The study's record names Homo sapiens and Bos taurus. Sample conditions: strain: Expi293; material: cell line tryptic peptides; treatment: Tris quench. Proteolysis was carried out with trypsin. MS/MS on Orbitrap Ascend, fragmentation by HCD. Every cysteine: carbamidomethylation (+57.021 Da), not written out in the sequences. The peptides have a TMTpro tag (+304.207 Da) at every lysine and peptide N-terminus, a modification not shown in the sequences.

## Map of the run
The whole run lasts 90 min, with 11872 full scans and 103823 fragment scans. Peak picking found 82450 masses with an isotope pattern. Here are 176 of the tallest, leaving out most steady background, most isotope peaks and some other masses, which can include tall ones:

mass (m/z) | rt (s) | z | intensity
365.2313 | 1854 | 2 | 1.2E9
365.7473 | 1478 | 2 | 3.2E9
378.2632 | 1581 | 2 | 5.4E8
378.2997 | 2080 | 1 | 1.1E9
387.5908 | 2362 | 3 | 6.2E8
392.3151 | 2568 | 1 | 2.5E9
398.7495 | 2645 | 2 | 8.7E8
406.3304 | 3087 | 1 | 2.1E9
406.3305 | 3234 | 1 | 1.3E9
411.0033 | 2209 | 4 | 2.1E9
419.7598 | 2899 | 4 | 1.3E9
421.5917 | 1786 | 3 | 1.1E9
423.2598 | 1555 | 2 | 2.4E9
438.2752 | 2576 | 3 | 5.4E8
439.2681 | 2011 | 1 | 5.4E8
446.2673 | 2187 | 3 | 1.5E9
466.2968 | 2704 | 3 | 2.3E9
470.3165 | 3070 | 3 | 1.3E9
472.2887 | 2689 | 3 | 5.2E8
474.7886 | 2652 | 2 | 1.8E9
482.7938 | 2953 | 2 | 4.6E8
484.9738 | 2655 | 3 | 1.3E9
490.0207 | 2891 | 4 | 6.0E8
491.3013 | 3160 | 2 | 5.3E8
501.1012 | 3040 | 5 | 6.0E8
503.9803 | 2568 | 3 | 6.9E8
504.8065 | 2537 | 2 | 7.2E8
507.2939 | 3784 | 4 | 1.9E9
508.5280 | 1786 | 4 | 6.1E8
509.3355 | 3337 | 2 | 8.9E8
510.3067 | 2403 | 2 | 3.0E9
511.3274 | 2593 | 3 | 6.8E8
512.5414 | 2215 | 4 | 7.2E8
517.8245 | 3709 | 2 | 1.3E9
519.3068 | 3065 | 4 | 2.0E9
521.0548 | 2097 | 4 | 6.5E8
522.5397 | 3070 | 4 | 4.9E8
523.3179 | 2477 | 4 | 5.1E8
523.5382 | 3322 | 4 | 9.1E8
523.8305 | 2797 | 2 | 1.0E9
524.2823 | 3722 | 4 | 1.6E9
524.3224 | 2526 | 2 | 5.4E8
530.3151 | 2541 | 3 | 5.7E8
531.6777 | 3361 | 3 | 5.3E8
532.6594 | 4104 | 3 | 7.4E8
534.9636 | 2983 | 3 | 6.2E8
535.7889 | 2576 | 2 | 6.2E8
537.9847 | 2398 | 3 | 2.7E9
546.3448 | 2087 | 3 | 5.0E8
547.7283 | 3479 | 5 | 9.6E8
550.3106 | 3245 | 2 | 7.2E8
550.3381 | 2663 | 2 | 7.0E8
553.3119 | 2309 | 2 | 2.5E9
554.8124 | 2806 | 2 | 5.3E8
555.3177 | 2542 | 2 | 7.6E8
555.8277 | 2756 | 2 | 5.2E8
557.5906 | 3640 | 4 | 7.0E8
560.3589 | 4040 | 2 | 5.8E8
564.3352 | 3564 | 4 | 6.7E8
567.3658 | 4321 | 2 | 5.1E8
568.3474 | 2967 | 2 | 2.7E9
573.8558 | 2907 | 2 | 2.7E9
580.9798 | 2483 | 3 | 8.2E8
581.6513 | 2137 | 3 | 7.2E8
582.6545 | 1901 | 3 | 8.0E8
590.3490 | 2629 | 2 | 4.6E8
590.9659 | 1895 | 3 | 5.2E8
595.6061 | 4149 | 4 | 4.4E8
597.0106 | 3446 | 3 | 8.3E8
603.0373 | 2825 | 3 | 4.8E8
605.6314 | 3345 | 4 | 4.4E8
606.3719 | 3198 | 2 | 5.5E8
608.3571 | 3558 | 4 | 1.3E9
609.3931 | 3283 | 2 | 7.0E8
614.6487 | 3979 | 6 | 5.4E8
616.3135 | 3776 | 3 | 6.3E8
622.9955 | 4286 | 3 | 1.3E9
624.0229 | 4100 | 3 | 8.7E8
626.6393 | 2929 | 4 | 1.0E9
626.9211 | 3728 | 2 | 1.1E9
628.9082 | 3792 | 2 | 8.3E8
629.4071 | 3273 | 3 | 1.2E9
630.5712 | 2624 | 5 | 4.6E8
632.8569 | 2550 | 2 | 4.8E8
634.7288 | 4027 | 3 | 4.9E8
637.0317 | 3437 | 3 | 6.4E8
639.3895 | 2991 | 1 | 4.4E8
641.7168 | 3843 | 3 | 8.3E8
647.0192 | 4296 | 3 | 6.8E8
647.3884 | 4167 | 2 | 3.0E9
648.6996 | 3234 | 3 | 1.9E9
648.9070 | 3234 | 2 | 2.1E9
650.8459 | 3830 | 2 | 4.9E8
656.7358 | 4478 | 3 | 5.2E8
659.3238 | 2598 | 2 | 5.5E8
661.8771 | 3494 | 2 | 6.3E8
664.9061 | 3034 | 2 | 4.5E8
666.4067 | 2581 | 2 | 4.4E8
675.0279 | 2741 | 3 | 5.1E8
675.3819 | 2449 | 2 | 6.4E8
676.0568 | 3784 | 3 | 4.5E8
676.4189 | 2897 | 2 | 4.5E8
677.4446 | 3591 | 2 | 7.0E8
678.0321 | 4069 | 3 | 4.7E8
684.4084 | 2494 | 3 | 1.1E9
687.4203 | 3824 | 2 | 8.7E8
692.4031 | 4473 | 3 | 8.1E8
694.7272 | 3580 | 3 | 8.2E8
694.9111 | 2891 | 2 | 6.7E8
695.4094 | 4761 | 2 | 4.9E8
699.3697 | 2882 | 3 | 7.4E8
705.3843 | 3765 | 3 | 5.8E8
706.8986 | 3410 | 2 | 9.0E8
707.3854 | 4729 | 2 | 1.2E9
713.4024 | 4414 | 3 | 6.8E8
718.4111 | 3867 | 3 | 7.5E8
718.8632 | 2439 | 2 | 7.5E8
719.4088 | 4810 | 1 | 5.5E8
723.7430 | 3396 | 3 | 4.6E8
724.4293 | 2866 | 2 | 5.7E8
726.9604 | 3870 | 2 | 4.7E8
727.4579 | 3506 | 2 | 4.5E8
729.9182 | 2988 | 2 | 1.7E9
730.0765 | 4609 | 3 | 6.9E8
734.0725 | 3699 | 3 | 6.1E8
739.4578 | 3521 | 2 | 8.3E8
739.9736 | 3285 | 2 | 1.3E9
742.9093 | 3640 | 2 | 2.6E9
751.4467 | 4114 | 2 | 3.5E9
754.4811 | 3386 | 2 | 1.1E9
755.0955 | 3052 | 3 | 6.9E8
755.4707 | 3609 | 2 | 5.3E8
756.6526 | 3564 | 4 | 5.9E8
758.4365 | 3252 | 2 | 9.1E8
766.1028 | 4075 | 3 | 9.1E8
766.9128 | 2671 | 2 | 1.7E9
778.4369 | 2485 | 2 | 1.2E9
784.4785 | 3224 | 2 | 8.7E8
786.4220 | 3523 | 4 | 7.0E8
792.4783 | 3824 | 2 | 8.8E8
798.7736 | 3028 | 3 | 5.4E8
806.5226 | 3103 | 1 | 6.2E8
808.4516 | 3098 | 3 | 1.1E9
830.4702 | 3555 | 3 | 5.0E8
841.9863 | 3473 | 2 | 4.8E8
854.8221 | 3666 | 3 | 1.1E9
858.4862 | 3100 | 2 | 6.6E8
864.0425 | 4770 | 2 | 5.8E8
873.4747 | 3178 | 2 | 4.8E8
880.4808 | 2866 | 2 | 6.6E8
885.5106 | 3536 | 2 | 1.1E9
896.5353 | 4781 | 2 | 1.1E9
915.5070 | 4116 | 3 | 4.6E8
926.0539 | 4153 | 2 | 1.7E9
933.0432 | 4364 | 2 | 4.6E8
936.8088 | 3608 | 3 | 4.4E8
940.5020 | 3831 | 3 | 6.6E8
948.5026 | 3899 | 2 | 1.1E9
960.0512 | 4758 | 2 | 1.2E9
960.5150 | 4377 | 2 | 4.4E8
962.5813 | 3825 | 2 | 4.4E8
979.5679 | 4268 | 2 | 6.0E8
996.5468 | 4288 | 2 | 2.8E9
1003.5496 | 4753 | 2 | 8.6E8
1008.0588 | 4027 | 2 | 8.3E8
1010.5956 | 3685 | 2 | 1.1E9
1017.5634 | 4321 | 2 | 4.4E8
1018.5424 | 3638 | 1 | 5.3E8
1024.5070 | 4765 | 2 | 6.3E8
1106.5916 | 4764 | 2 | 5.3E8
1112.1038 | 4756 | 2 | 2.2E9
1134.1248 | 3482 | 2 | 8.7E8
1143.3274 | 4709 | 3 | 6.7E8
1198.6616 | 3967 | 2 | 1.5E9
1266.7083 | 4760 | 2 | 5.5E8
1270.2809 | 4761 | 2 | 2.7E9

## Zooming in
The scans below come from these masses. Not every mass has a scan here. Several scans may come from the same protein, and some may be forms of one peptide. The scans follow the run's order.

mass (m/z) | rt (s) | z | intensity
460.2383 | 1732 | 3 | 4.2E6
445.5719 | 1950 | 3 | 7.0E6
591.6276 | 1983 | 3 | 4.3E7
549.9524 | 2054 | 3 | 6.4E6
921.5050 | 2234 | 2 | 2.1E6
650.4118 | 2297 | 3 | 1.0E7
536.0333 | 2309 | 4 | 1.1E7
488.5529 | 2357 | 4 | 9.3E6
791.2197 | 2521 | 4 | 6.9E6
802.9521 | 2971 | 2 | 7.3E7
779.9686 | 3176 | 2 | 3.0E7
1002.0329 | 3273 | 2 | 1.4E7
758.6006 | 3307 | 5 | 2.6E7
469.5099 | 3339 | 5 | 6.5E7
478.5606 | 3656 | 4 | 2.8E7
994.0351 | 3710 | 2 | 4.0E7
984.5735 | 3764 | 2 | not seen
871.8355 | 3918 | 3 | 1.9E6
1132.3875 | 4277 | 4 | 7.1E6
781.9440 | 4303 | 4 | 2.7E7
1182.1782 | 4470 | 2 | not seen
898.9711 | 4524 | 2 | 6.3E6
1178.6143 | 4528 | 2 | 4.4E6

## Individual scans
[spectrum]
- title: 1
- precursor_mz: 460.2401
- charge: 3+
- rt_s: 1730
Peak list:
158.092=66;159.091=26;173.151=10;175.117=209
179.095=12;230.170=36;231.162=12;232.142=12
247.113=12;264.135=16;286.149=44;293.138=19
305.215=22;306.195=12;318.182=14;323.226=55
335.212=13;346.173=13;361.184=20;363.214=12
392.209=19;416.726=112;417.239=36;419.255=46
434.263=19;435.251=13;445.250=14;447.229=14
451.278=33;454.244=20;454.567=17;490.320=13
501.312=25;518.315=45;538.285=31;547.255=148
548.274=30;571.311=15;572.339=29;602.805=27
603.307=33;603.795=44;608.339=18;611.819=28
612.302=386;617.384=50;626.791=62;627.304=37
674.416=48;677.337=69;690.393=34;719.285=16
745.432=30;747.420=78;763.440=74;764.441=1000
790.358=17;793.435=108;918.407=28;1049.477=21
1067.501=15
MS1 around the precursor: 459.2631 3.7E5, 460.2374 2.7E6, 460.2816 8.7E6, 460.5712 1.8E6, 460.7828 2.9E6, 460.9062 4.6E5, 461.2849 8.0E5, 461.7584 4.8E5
Sequences that fit:
1. RGAAGDWGER | 99%
From: Nucleolar and coiled-body phosphoprotein 1 (NOLC1, Q14978)
Assigned peaks:
y(1): 175.117
y(1)-17: 158.092
y(2)-18: 286.149
b(9)^2+ iso1: 603.307
b(8)^2+: 538.285
y(9): 918.407
b(9)^2+: 602.805
W immonium: 159.091
b(2)-17: 501.312
whole tag: 305.215
y(3): 361.184
p-18^3+: 454.244
p-17^3+: 454.567
b(1)^2+: 231.162

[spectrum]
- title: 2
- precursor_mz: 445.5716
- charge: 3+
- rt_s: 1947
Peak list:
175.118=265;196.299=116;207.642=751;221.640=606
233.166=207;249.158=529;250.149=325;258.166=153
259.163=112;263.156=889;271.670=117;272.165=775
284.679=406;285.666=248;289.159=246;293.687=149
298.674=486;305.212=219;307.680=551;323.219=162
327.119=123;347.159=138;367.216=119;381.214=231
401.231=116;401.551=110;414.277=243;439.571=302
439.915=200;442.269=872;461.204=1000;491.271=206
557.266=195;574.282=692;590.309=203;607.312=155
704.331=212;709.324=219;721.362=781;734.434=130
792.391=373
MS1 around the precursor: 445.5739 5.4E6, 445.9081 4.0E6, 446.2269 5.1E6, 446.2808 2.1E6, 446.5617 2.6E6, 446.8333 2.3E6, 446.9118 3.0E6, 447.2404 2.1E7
Sequences that fit:
1. HTAFIGDRN | 99%
From: Phosphopantothenate--cysteine ligase (PPCS, Q9HAB8)
Assigned peaks:
y(4): 461.204
b(2)-18^2+: 263.156
b(1): 442.269
y(6): 721.362
b(2)^2+: 272.165
y(5): 574.282
b(1)^2+: 221.640
b(3)^2+: 307.680
b(3)-18^2+: 298.674
y(7): 792.391
p-18^3+: 439.571
y(2): 289.159
a(1): 414.277
b(4)^2+: 381.214
whole tag: 305.212
y(6)-17: 704.331
y(5)-17: 557.266

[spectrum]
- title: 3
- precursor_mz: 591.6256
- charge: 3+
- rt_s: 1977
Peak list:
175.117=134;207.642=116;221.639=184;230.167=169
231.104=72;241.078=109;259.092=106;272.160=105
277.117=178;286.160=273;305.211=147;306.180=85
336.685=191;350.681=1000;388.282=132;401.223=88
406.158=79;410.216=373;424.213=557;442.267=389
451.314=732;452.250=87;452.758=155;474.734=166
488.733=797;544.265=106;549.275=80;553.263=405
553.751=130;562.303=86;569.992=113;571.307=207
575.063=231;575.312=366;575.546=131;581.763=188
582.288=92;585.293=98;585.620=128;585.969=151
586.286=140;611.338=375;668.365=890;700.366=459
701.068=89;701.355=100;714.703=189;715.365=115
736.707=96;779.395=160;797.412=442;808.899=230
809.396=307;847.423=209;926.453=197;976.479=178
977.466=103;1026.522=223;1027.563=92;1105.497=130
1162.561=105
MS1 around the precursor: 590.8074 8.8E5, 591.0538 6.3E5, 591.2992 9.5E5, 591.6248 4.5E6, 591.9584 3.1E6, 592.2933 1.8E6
Sequences that fit:
1. HEEFEEGCK | 99%
From: Isoform 2 of Glyoxalase domain-containing protein 4 (GLOD4, Q9HC38-2) (or a close relative)
Assigned peaks:
b(3)^2+: 350.681
y(3): 668.365
b(5)^2+: 488.733
y(1): 451.314
b(4)^2+: 424.213
b(3): 700.366
y(4): 797.412
b(6)^2+: 553.263
b(1): 442.267
y(2): 611.338
b(2)^2+: 286.160
b(4): 847.423
b(2): 571.307
y(5): 926.453
b(7)^2+: 581.763
b(1)^2+: 221.639
EF internal: 277.117
b(5): 976.479
y(4)-18: 779.395
whole tag: 305.211
b(6): 1105.497
p-18^3+: 585.620
EE internal: 259.092
y(2)^2+: 306.180
EEF internal: 406.158

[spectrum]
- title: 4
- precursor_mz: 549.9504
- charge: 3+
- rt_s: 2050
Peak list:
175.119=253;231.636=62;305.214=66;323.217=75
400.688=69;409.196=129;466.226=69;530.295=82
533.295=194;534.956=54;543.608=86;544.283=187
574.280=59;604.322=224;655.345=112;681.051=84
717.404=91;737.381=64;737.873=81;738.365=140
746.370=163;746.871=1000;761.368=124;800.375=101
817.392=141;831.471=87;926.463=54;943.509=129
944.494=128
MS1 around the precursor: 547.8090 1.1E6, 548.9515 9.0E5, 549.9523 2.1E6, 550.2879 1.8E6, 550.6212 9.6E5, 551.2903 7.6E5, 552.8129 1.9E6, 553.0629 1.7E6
Sequences that fit:
1. NNALNPEEMRR | 98%
From: Importin subunit alpha-7 (KPNA6, O60684)
Assigned peaks:
y(1): 175.119
b(2): 533.295
p-17^3+: 544.283
y(6): 817.392
y(6)^2+: 409.196
y(6)-17: 800.375
b(5): 831.471
y(7)^2+: 466.226
y(6)-17^2+: 400.688
whole tag: 305.214
b(10)^2+: 737.381
y(3)^2+: 231.636
y(4)-17: 574.280

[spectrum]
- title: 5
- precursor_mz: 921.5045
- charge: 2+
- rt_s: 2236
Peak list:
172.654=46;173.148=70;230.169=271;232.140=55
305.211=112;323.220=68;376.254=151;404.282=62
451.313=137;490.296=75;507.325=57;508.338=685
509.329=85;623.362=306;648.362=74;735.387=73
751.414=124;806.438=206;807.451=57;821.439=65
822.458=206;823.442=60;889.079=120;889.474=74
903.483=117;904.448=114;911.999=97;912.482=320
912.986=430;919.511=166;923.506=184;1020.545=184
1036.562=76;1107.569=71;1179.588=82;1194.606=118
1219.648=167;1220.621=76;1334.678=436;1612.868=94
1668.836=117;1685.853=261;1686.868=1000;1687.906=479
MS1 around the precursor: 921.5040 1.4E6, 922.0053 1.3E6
Sequences that fit:
1. ANGTSALTAQN(+0.98)GK | 99%
From: Nucleolar and coiled-body phosphoprotein 1 (NOLC1, Q14978)
Assigned peaks:
y(2): 508.338
b(11): 1334.678
p-17^2+: 912.986
y(3): 623.362
b(6): 806.438
y(5): 822.458
b(8): 1020.545
y(6): 923.506
b(10): 1219.648
b(7): 919.511
b(1): 376.254
y(1): 451.313
y(4): 751.414
whole tag: 305.211
b(2): 490.296
b(4): 648.362
b(5): 735.387

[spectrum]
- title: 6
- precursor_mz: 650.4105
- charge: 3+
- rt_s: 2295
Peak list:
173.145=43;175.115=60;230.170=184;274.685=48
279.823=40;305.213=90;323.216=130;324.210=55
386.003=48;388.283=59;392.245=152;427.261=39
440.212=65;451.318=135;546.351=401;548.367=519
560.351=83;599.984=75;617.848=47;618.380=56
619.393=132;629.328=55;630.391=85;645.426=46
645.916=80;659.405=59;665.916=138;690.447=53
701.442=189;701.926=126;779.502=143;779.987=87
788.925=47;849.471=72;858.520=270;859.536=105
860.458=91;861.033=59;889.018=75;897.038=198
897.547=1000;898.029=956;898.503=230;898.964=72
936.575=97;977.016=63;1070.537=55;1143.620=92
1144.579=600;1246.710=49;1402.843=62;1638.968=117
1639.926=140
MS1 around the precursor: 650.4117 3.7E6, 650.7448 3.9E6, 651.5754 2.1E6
Sequences that fit:
1. SPAVKPAAAPK | 99%
From: Nucleolar and coiled-body phosphoprotein 1 (NOLC1, Q14978)
Assigned peaks:
y(2): 548.367
b(5)^2+: 546.351
y(6): 858.520
b(9)^2+: 701.442
b(1): 392.245
y(10)^2+: 779.502
b(8)^2+: 665.916
y(1): 451.318
whole tag: 305.213
b(7)^2+: 630.391
y(7)^2+: 645.916
b(4): 659.405
y(4): 690.447
y(2)^2+: 274.685

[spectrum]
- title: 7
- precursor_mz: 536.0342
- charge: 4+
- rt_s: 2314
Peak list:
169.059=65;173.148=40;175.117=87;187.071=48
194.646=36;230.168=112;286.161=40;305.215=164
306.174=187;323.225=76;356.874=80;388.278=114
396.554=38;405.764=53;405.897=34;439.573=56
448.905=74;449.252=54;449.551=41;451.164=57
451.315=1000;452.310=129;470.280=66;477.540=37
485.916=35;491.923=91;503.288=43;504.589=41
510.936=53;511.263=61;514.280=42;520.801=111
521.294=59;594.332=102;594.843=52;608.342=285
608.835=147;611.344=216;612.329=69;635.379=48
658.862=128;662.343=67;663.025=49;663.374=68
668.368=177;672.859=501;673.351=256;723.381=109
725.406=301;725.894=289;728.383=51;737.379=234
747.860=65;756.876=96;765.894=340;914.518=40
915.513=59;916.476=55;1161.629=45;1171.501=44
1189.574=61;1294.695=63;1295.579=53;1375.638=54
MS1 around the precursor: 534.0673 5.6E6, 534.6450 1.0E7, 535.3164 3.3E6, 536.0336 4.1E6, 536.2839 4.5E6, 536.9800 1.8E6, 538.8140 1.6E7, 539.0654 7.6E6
Relative to scan 3, this peptide measures about 368.25 Da heavier. Recurring here: scan 3's y(1), y(2), y(2)^2+ and y(3). Shifted by that mass, divided by the ion's charge: scan 3's b(1)^2+ to 405.764 (b(4)^2+ here), b(2)^2+ to 470.280 (b(5)^2+ here), b(4)^2+ to 608.342 (b(7)^2+ here), b(5)^2+ to 672.859 (b(8)^2+ here), b(6)^2+ to 737.379 (b(9)^2+ here).
Sequences that fit:
1. VLRHEEFEEGCK | 99%
From: Isoform 2 of Glyoxalase domain-containing protein 4 (GLOD4, Q9HC38-2) (or a close relative)
Assigned peaks:
y(1): 451.315
b(8)^2+: 672.859
b(10)^2+: 765.894
b(7)^2+: 608.342
b(9)^2+: 737.379
y(2): 611.344
y(2)^2+: 306.174
y(3): 668.368
whole tag: 305.215
y(2)-17: 594.332
b(10)-18^2+: 756.876
b(9)^3+: 491.923
b(6)^3+: 356.874
b(8)^3+: 448.905
b(5)^2+: 470.280
EG-18 internal: 169.059
b(4)^2+: 405.764
b(10)^3+: 510.936
b(9)-18^2+: 728.383
EG internal: 187.071
b(7)^3+: 405.897

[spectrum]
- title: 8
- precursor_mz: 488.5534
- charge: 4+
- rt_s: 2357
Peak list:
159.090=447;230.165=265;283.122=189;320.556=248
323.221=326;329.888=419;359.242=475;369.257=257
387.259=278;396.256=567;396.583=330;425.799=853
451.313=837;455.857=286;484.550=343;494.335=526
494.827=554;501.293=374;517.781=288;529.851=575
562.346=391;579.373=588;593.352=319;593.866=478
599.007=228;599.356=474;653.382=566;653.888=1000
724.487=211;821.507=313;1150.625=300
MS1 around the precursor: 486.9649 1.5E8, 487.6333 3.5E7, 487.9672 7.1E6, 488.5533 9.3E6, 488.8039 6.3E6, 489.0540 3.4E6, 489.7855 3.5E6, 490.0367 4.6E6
Sequences that fit:
1. KIHAQWQK | 95%
From: Hydroxymethylglutaryl-CoA synthase, cytoplasmic (HMGCS1, Q01581)
Assigned peaks:
b(2)^2+: 425.799
y(1): 451.313
y(2): 579.373
b(4)^2+: 529.851
b(5)^3+: 396.256
b(3)^2+: 494.335
b(5)^2+: 593.866
W immonium: 159.090
b(3)^3+: 329.888
y(2)-17: 562.346
b(1)^2+: 369.257

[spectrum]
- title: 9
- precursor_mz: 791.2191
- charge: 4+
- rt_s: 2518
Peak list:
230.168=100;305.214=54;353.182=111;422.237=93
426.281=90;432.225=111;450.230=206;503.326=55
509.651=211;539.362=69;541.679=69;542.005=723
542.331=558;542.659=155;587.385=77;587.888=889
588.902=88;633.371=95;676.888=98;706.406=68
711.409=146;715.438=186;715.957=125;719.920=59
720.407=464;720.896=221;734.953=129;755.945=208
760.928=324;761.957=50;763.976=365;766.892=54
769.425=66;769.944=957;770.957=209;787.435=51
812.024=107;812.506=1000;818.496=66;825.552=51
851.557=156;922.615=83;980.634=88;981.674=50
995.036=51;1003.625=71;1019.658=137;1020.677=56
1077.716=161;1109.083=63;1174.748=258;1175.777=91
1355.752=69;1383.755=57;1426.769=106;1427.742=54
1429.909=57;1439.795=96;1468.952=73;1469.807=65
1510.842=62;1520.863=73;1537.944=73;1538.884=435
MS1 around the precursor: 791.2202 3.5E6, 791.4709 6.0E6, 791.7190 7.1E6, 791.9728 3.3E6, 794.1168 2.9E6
Sequences that fit:
1. NKPGPYSSVPPPSAPPPKK | 99%
From: Nucleolar and coiled-body phosphoprotein 1 (NOLC1, Q14978)
Assigned peaks:
y(10)^2+: 812.506
b(9)^2+: 769.944
y(5)^2+: 587.888
y(10)^3+: 542.005
b(8)^2+: 720.407
b(9): 1538.884
y(9)^2+: 763.976
b(9)-18^2+: 760.928
y(9)^3+: 509.651
PPPSA internal: 450.230
y(8)^2+: 715.438
y(4): 1077.716
b(2): 851.557
b(8)-18^2+: 711.409
PPSA internal: 353.182
b(7)^2+: 676.888
b(8): 1439.795
b(6)^2+: 633.371
b(2)^2+: 426.281
b(9)-18: 1520.863
y(4)^2+: 539.362
y(8): 1429.909
b(4)^2+: 503.326
whole tag: 305.214

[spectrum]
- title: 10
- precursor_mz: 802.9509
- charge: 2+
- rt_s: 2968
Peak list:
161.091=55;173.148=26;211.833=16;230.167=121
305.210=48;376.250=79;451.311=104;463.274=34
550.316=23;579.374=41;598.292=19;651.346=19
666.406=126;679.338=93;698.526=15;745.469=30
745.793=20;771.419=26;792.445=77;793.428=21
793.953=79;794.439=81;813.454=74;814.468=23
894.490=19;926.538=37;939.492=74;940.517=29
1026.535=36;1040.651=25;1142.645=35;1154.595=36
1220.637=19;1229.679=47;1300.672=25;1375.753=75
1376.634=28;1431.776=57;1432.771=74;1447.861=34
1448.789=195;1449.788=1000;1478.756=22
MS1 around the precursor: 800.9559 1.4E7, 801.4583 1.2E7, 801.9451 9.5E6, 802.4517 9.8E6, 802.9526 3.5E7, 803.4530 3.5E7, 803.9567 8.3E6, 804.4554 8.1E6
Sequences that fit:
1. ASSELFSQK | 99%
From: Hydroxymethylglutaryl-CoA synthase, cytoplasmic (HMGCS1, Q01581)
Assigned peaks:
y(3): 666.406
p-17^2+: 794.439
b(1): 376.250
p-18^2+: 793.953
b(5): 792.445
b(6): 939.492
whole tag: 305.210
y(8): 1229.679
y(2): 579.374
b(8): 1154.595
b(7): 1026.535
y(7): 1142.645
b(3): 550.316

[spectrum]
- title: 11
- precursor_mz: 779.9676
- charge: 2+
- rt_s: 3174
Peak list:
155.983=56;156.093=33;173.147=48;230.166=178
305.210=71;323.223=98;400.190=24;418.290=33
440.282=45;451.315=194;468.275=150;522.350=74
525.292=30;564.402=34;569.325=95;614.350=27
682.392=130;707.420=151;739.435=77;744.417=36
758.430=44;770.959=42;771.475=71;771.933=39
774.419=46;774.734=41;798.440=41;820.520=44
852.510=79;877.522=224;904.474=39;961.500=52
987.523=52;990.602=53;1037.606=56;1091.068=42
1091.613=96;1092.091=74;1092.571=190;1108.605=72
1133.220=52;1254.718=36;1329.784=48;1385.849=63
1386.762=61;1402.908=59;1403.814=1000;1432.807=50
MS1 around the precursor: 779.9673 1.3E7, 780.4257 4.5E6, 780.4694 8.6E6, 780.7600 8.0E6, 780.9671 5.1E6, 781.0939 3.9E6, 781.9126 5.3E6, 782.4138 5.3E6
Sequences that fit:
1. YTIGLGQAK | 99%
From: Hydroxymethylglutaryl-CoA synthase, cytoplasmic (HMGCS1, Q01581)
Assigned peaks:
y(1): 451.315
b(1): 468.275
b(8)-17: 1091.613
b(2): 569.325
b(5): 852.510
b(4): 739.435
y(2): 522.350
p-17^2+: 771.475
b(7): 1037.606
a(1): 440.282
y(5): 820.520
p-18^2+: 770.959

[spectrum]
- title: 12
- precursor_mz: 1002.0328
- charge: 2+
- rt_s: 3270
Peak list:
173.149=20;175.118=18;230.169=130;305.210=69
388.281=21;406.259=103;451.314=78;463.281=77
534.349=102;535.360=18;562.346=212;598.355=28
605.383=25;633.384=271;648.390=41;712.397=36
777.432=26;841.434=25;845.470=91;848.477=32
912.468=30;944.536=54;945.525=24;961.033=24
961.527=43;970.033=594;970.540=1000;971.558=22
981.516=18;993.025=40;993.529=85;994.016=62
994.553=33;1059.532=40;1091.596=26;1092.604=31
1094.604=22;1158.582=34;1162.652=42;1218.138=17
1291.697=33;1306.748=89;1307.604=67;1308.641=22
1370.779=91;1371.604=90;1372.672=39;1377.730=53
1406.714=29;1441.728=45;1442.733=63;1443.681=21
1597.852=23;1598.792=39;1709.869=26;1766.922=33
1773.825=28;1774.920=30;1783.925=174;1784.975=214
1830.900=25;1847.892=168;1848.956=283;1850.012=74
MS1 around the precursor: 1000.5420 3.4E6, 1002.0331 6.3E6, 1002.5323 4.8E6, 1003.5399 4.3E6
Sequences that fit:
1. TGVAPDVFAENM(+15.99)K | 99%
From: Hydroxymethylglutaryl-CoA synthase, cytoplasmic (HMGCS1, Q01581)
Assigned peaks:
p-64^2+ iso1: 970.540
p-64^2+: 970.033
b(4): 633.384
b(3): 562.346
b(1): 406.259
a(3): 534.349
b(6): 845.470
p-17^2+: 993.529
y(1): 451.314
b(2): 463.281
whole tag: 305.210
y(10) iso1: 1442.733
b(7): 944.536
y(10)-64: 1377.730
y(10): 1441.728
b(9): 1162.652
p-18^2+: 993.025
y(6): 1059.532
y(3): 712.397
b(10): 1291.697
y(5)-64: 848.477
b(8) iso1: 1092.604
y(5): 912.468
y(2): 598.355
b(8): 1091.596
y(4): 841.434
y(12): 1597.852
y(7)-64: 1094.604

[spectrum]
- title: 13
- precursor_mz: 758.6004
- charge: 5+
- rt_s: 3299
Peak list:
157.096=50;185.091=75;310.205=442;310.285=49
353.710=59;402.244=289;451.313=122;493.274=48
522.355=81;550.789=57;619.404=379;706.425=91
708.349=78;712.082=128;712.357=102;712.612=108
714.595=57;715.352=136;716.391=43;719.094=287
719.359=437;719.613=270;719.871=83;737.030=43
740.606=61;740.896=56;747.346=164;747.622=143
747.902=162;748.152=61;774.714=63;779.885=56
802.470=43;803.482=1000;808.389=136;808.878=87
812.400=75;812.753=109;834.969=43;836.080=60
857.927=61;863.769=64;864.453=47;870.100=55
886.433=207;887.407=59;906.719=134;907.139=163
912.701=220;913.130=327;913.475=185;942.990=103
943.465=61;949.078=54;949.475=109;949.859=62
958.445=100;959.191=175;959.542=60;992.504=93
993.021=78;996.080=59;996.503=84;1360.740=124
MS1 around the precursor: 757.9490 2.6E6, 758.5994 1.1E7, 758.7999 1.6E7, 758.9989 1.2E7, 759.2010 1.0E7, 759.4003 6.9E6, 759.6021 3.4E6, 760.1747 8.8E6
Sequences that fit:
1. RPTPNDDTLDEGVGLVHSNIATEHIPSPAK | 99%
From: Hydroxymethylglutaryl-CoA synthase, cytoplasmic (HMGCS1, Q01581)
Assigned peaks:
y(5): 803.482
y(3)^2+: 310.205
y(3): 619.404
y(5)^2+: 402.244
b(14)^2+: 886.433
b(10)^2+: 715.352
b(12)^2+: 808.389
y(1): 451.313
b(15)^2+: 942.990
b(16)^2+: 992.504
y(4): 706.425
y(2): 522.355
b(20)^3+: 812.400
b(19)^3+: 774.714
b(13)^2+: 857.927
b(21)^3+: 836.080
b(7)^2+: 550.789
b(11)^2+: 779.885
b(6)^2+: 493.274
y(13)^2+: 834.969

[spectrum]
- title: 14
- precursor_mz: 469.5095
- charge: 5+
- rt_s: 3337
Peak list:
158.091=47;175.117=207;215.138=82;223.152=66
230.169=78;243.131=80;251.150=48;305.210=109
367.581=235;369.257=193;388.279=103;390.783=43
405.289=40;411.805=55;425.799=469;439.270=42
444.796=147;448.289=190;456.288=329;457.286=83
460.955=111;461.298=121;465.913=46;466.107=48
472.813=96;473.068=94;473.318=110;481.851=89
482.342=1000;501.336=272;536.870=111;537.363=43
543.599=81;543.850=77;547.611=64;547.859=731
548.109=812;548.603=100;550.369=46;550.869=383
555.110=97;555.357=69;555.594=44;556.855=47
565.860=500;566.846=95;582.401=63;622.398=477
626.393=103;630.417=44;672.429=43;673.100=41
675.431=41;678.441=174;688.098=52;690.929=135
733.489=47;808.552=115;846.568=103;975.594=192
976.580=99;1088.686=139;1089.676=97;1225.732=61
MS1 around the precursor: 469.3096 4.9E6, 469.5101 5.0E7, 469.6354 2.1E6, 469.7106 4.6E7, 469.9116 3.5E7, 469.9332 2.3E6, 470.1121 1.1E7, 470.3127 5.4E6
Sequences that fit:
1. KLIHLEIKPAIR | 99%
From: Dual specificity mitogen-activated protein kinase kinase 2 (MAP2K2, P36507) (or a close relative)
Assigned peaks:
b(3)^2+: 482.342
y(7)^2+: 565.860
y(8)^2+: 622.398
b(2)^2+: 425.799
b(4)^2+: 550.869
y(4): 456.288
y(6)^2+: 501.336
b(4)^3+: 367.581
y(1): 175.117
b(1)^2+: 369.257
b(6)^3+: 448.289
y(5)^2+: 444.796
y(9)^2+: 690.929
y(9)^3+: 460.955
whole tag: 305.210
LE-28 internal: 215.138
LE internal: 243.131
p-17^5+: 466.107
y(1)-17: 158.091
y(7)-18^2+: 556.855
EIK internal: 675.431

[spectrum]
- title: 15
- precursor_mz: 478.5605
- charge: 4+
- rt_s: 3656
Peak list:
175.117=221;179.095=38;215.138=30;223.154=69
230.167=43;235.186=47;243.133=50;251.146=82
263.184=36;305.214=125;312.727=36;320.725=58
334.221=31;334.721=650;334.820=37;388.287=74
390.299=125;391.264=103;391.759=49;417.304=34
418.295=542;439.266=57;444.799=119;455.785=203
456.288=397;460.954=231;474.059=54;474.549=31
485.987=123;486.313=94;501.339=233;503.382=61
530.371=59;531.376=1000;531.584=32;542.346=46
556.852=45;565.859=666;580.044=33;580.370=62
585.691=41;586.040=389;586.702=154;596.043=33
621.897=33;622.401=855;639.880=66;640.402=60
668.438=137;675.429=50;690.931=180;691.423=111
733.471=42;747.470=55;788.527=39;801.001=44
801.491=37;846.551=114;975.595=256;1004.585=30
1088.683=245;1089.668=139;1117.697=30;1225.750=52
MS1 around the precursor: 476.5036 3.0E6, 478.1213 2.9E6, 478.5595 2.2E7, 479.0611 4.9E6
Relative to scan 14, this peptide measures about 432.30 Da lighter. Shared peaks include scan 14's y(1), y(4), y(5)^2+, y(6)^2+, y(7)^2+, y(8)^2+, y(9)^2+ and y(9)^3+. Moved by the same mass, divided by the ion's charge: that scan's b(4)^2+ to 334.721 (b(3)^2+ here).
Sequences that fit:
1. LIHLEIKPAIR | 99%
From: Dual specificity mitogen-activated protein kinase kinase 2 (MAP2K2, P36507) (or a close relative)
Assigned peaks:
b(2): 531.376
y(8)^2+: 622.401
y(7)^2+: 565.859
b(3)^2+: 334.721
b(1): 418.295
y(4): 456.288
y(6)^2+: 501.339
y(9)^3+: 460.954
y(1): 175.117
b(5)^2+: 455.785
y(9)^2+: 690.931
b(3): 668.438
whole tag: 305.214
a(1): 390.299
b(7)^3+: 485.987
y(5)^2+: 444.799
b(4)^2+: 391.264
IH internal: 251.146
IH-28 internal: 223.154
a(2): 503.382
y(4)-17: 439.266
y(10)^2+: 747.470
p-18^4+: 474.059
LE internal: 243.133
EIK internal: 675.429
y(7)-18^2+: 556.852
LE-28 internal: 215.138

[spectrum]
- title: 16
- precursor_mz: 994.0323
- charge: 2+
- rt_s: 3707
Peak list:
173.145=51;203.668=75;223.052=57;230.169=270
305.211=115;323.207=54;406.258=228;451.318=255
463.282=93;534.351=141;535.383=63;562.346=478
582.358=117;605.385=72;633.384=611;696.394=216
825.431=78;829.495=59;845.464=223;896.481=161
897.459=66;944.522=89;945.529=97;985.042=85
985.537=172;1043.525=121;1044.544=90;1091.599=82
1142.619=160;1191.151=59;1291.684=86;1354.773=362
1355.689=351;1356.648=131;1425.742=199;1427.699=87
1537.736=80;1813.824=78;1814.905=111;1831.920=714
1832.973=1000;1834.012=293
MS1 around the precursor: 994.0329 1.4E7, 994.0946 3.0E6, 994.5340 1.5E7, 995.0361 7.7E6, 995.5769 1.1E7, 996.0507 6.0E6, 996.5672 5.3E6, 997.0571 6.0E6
Relative to scan 12, the neutral mass is about 16.00 Da lighter. Shared peaks include scan 12's b(2), b(3), b(4), b(6), b(7), b(8), b(10) and y(1). Moved by the same mass: scan 12's y(2) to 582.358, y(3) to 696.394, y(4) to 825.431, y(5) to 896.481, y(6) to 1043.525.
Sequences that fit:
1. TGVAPDVFAENMK | 99%
From: Hydroxymethylglutaryl-CoA synthase, cytoplasmic (HMGCS1, Q01581)
Assigned peaks:
b(4): 633.384
b(3): 562.346
y(1): 451.318
b(1): 406.258
b(6): 845.464
y(3): 696.394
y(10): 1425.742
p-17^2+: 985.537
y(5): 896.481
y(7): 1142.619
a(3): 534.351
y(6): 1043.525
y(2): 582.358
whole tag: 305.211
b(7) iso1: 945.529
b(2): 463.282
b(7): 944.522
b(10): 1291.684
p-18^2+: 985.042
b(8): 1091.599
y(4): 825.431

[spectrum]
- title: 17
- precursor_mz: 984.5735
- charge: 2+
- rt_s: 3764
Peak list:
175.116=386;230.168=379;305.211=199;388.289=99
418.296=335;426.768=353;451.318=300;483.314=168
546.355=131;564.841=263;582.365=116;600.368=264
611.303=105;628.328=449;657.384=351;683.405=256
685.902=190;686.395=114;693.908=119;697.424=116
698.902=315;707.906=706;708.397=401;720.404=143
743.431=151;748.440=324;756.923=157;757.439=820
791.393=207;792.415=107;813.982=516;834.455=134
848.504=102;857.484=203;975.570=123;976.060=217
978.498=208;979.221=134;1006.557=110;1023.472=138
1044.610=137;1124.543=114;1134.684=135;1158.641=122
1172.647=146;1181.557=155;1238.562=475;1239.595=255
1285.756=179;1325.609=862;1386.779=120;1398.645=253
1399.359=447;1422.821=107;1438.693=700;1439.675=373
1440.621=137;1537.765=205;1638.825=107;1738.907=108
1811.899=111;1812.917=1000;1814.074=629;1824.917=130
Sequences that fit:
1. IQSSGGPLQITMK | 90%
From: Phosphopantothenate--cysteine ligase (PPCS, Q9HAB8)
Assigned peaks:
b(1): 418.296
y(1): 451.318
y(3): 683.405
p-17^2+: 976.060
whole tag: 305.211
b(10): 1285.756
b(9): 1172.647
b(8): 1044.610
y(7): 1134.684
b(6): 834.455
b(2): 546.355
p-18^2+: 975.570
b(11): 1386.779
y(2): 582.365
y(11): 1422.821

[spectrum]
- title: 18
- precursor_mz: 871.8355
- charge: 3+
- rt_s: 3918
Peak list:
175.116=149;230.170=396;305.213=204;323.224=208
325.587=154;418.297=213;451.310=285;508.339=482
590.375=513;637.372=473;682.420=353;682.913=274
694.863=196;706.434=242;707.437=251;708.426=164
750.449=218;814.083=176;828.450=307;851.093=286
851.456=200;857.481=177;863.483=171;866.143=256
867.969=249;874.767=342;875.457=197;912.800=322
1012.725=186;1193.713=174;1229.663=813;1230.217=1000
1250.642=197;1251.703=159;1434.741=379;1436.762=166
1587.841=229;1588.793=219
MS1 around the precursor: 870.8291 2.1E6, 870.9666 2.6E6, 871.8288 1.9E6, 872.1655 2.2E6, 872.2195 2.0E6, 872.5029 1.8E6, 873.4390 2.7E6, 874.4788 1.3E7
Sequences that fit:
1. LLSKEPSPPIDEVINTPR | 90%
From: Importin subunit alpha-7 (KPNA6, O60684)
Assigned peaks:
b(5)^2+: 590.375
y(13): 1434.741
b(7)^2+: 682.420
y(7): 828.450
p-17^3+: 866.143
b(1): 418.297
whole tag: 305.213
y(11): 1250.642
y(1): 175.116

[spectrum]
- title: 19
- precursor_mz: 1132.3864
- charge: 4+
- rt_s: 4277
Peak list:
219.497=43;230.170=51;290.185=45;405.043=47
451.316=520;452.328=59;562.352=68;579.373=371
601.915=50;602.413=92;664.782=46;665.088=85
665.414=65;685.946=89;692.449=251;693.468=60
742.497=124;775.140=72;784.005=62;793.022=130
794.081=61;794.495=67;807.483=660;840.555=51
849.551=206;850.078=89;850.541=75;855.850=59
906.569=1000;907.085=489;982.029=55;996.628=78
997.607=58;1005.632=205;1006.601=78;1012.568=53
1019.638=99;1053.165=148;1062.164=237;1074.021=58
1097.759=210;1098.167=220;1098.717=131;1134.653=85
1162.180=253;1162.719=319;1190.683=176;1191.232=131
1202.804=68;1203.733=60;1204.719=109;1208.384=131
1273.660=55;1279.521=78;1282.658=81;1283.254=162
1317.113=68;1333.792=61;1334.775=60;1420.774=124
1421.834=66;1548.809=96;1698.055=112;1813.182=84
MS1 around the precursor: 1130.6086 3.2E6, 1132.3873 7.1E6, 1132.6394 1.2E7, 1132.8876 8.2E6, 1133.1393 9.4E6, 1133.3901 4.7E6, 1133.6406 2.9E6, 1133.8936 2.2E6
Sequences that fit:
1. RKPVLPALTINPTIAEGPSPTSEGASEANLVDLQK | 90%
From: Dual specificity mitogen-activated protein kinase kinase 2 (MAP2K2, P36507)
Assigned peaks:
y(5): 906.569
y(4): 807.483
y(1): 451.316
y(2): 579.373
y(3): 692.449
b(14)^2+: 1062.164
b(10)^2+: 849.551
b(13)^2+: 1005.632
b(14)-18^2+: 1053.165
b(9)^2+: 793.022
y(10): 1420.774
b(8)^2+: 742.497
y(8): 1204.719
y(6): 1019.638
b(7)^2+: 685.946
b(13)-18^2+: 996.628
b(16)^3+: 775.140
b(5): 1202.804
y(2)-17: 562.352
b(9)-18^2+: 784.005
y(16)^2+: 982.029
b(24)^3+: 1012.568
b(10)-18^2+: 840.555
b(5)^2+: 601.915
y(2)^2+: 290.185

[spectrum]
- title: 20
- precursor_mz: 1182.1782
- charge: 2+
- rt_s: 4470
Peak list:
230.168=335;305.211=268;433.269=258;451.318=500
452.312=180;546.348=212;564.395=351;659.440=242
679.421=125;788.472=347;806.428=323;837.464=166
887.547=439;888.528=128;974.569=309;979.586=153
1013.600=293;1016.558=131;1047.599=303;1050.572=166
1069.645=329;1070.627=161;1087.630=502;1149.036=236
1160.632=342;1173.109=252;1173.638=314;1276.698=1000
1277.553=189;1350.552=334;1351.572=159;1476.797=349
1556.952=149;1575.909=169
Sequences that fit:
1. QIIEVSLPEAAASADLK | 99%
From: TRPM8 channel-associated factor 1 (TCAF1, Q9Y4C2)
Assigned peaks:
y(10): 1276.698
y(1): 451.318
b(5): 887.547
y(2): 564.395
y(12): 1476.797
b(4): 788.472
b(7)-18: 1069.645
b(6): 974.569
whole tag: 305.211
b(1): 433.269
b(3): 659.440
b(2): 546.348
y(13): 1575.909
b(7)-17: 1070.627
y(7): 979.586
y(3): 679.421

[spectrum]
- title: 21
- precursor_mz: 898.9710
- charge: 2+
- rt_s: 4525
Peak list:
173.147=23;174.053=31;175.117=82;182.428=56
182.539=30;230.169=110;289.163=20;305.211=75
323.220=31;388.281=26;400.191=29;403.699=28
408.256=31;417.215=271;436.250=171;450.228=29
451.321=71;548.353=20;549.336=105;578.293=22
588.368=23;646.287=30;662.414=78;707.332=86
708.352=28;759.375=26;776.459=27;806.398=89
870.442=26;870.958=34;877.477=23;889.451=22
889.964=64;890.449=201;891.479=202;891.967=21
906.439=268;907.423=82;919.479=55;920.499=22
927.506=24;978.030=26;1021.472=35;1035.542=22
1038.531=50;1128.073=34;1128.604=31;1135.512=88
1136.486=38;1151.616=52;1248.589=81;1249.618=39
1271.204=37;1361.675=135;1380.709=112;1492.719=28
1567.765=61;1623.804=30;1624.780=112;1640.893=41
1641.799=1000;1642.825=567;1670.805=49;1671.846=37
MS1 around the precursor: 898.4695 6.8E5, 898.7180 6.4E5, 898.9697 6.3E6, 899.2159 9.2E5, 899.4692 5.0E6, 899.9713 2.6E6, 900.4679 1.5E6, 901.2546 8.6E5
Sequences that fit:
1. MLLNDFLNDQNR | 90%
From: Hydroxymethylglutaryl-CoA synthase, cytoplasmic (HMGCS1, Q01581)
Assigned peaks:
y(3): 417.215
y(7): 906.439
b(5): 891.479
p-17^2+: 890.449
b(1): 436.250
y(11): 1361.675
b(9): 1380.709
b(2): 549.336
y(9): 1135.512
y(1): 175.117
y(10): 1248.589
b(3): 662.414
whole tag: 305.211
p-18^2+: 889.964
y(8): 1021.472
a(1): 408.256
y(5): 646.287
y(3)-17: 400.191
b(4): 776.459
y(6): 759.375
y(2): 289.163

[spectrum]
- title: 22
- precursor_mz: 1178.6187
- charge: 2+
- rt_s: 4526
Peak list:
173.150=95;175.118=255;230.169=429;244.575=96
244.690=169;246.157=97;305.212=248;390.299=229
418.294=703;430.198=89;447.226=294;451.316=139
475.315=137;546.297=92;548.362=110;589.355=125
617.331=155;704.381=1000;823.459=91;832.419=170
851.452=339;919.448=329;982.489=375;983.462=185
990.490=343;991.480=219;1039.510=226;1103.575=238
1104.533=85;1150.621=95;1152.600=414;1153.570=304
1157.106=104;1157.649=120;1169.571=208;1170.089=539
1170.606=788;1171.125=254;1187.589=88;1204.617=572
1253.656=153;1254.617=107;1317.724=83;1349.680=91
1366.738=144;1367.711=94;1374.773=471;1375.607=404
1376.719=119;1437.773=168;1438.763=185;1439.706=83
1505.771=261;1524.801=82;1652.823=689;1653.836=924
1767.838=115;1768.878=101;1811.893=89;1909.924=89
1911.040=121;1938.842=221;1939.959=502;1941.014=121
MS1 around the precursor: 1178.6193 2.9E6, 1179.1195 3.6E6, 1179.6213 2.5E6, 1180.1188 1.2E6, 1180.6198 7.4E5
Sequences that fit:
1. LGNDFMGITLASSQAVSNAR | 90%
From: Isoform 2 of Glyoxalase domain-containing protein 4 (GLOD4, Q9HC38-2) (or a close relative)
Assigned peaks:
b(4): 704.381
y(16) iso1: 1653.836
b(1): 418.294
y(16): 1652.823
y(12): 1204.617
p-17^2+: 1170.089
b(8): 1152.600
b(6): 982.489
y(10): 990.490
b(5): 851.452
y(9): 919.448
y(4): 447.226
y(15): 1505.771
y(1): 175.118
whole tag: 305.212
y(11): 1103.575
a(1): 390.299
b(7): 1039.510
y(8): 832.419
b(11): 1437.773
y(6): 617.331
b(9): 1253.656
b(10): 1366.738
b(2): 475.315
b(3): 589.355
y(17): 1767.838
y(2): 246.157
y(5): 546.297
a(5): 823.459
b(10)-17: 1349.680
y(4)-17: 430.198
y(12)-17: 1187.589
y(13): 1317.724
b(12): 1524.801

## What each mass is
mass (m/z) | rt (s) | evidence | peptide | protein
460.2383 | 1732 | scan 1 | RGAAGDWGER | NOLC1
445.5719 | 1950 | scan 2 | HTAFIGDRN | PPCS
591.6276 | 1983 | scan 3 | HEEFEEGCK | GLOD4 (or a close relative)
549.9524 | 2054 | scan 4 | NNALNPEEMRR | KPNA6
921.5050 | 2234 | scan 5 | ANGTSALTAQN(+0.98)GK | NOLC1
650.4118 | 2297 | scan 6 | SPAVKPAAAPK | NOLC1
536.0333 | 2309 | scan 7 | VLRHEEFEEGCK | GLOD4 (or a close relative)
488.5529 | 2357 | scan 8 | KIHAQWQK | HMGCS1
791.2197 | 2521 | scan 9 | NKPGPYSSVPPPSAPPPKK | NOLC1
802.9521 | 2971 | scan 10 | ASSELFSQK | HMGCS1
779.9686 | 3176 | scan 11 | YTIGLGQAK | HMGCS1
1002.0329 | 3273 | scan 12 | TGVAPDVFAENM(+15.99)K | HMGCS1
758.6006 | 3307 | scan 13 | RPTPNDDTLDEGVGLVHSNIATEHIPSPAK | HMGCS1
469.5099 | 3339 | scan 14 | KLIHLEIKPAIR | MAP2K2 (or a close relative)
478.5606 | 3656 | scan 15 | LIHLEIKPAIR | MAP2K2 (or a close relative)
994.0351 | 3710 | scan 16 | TGVAPDVFAENMK | HMGCS1
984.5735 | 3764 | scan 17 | IQSSGGPLQITMK | PPCS
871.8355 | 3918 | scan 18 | LLSKEPSPPIDEVINTPR | KPNA6
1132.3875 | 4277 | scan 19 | RKPVLPALTINPTIAEGPSPTSEGASEANLVDLQK | MAP2K2
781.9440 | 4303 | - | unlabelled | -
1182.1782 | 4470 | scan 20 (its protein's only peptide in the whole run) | QIIEVSLPEAAASADLK | TCAF1 (rests on one peptide)
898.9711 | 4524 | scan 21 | MLLNDFLNDQNR | HMGCS1
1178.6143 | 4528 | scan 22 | LGNDFMGITLASSQAVSNAR | GLOD4 (or a close relative)

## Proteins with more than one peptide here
- Scans 1, 5, 6 and 9: 4 peptides of Nucleolar and coiled-body phosphoprotein 1 (NOLC1, Q14978). These scans cover residues 284-302, 397-407, 546-558 and 648-657 of its 699 residues.
- Scans 2 and 17: 2 peptides of Phosphopantothenate--cysteine ligase (PPCS, Q9HAB8). These scans cover residues 196-208 and 303-311 of its 311 residues.
- Scans 3, 7 and 22: 3 peptides of Isoform 2 of Glyoxalase domain-containing protein 4 (GLOD4, Q9HC38-2). These scans cover residues 31-42 and 82-101 of its 298 residues. Each could also come from a close relative.
- Scans 4 and 18: 2 peptides of Importin subunit alpha-7 (KPNA6, O60684). These scans cover residues 19-29 and 107-124 of its 536 residues.
- Scans 8, 10, 11, 12, 13, 16 and 21: 6 peptides of Hydroxymethylglutaryl-CoA synthase, cytoplasmic (HMGCS1, Q01581). These scans cover residues 47-55, 239-246, 278-289, 322-330, 416-428 and 469-498 of its 520 residues.
- Scans 14, 15 and 19: 3 peptides of Dual specificity mitogen-activated protein kinase kinase 2 (MAP2K2, P36507). These scans cover residues 5-39 and 101-112 of its 400 residues. 2 of the peptides could also come from a close relative.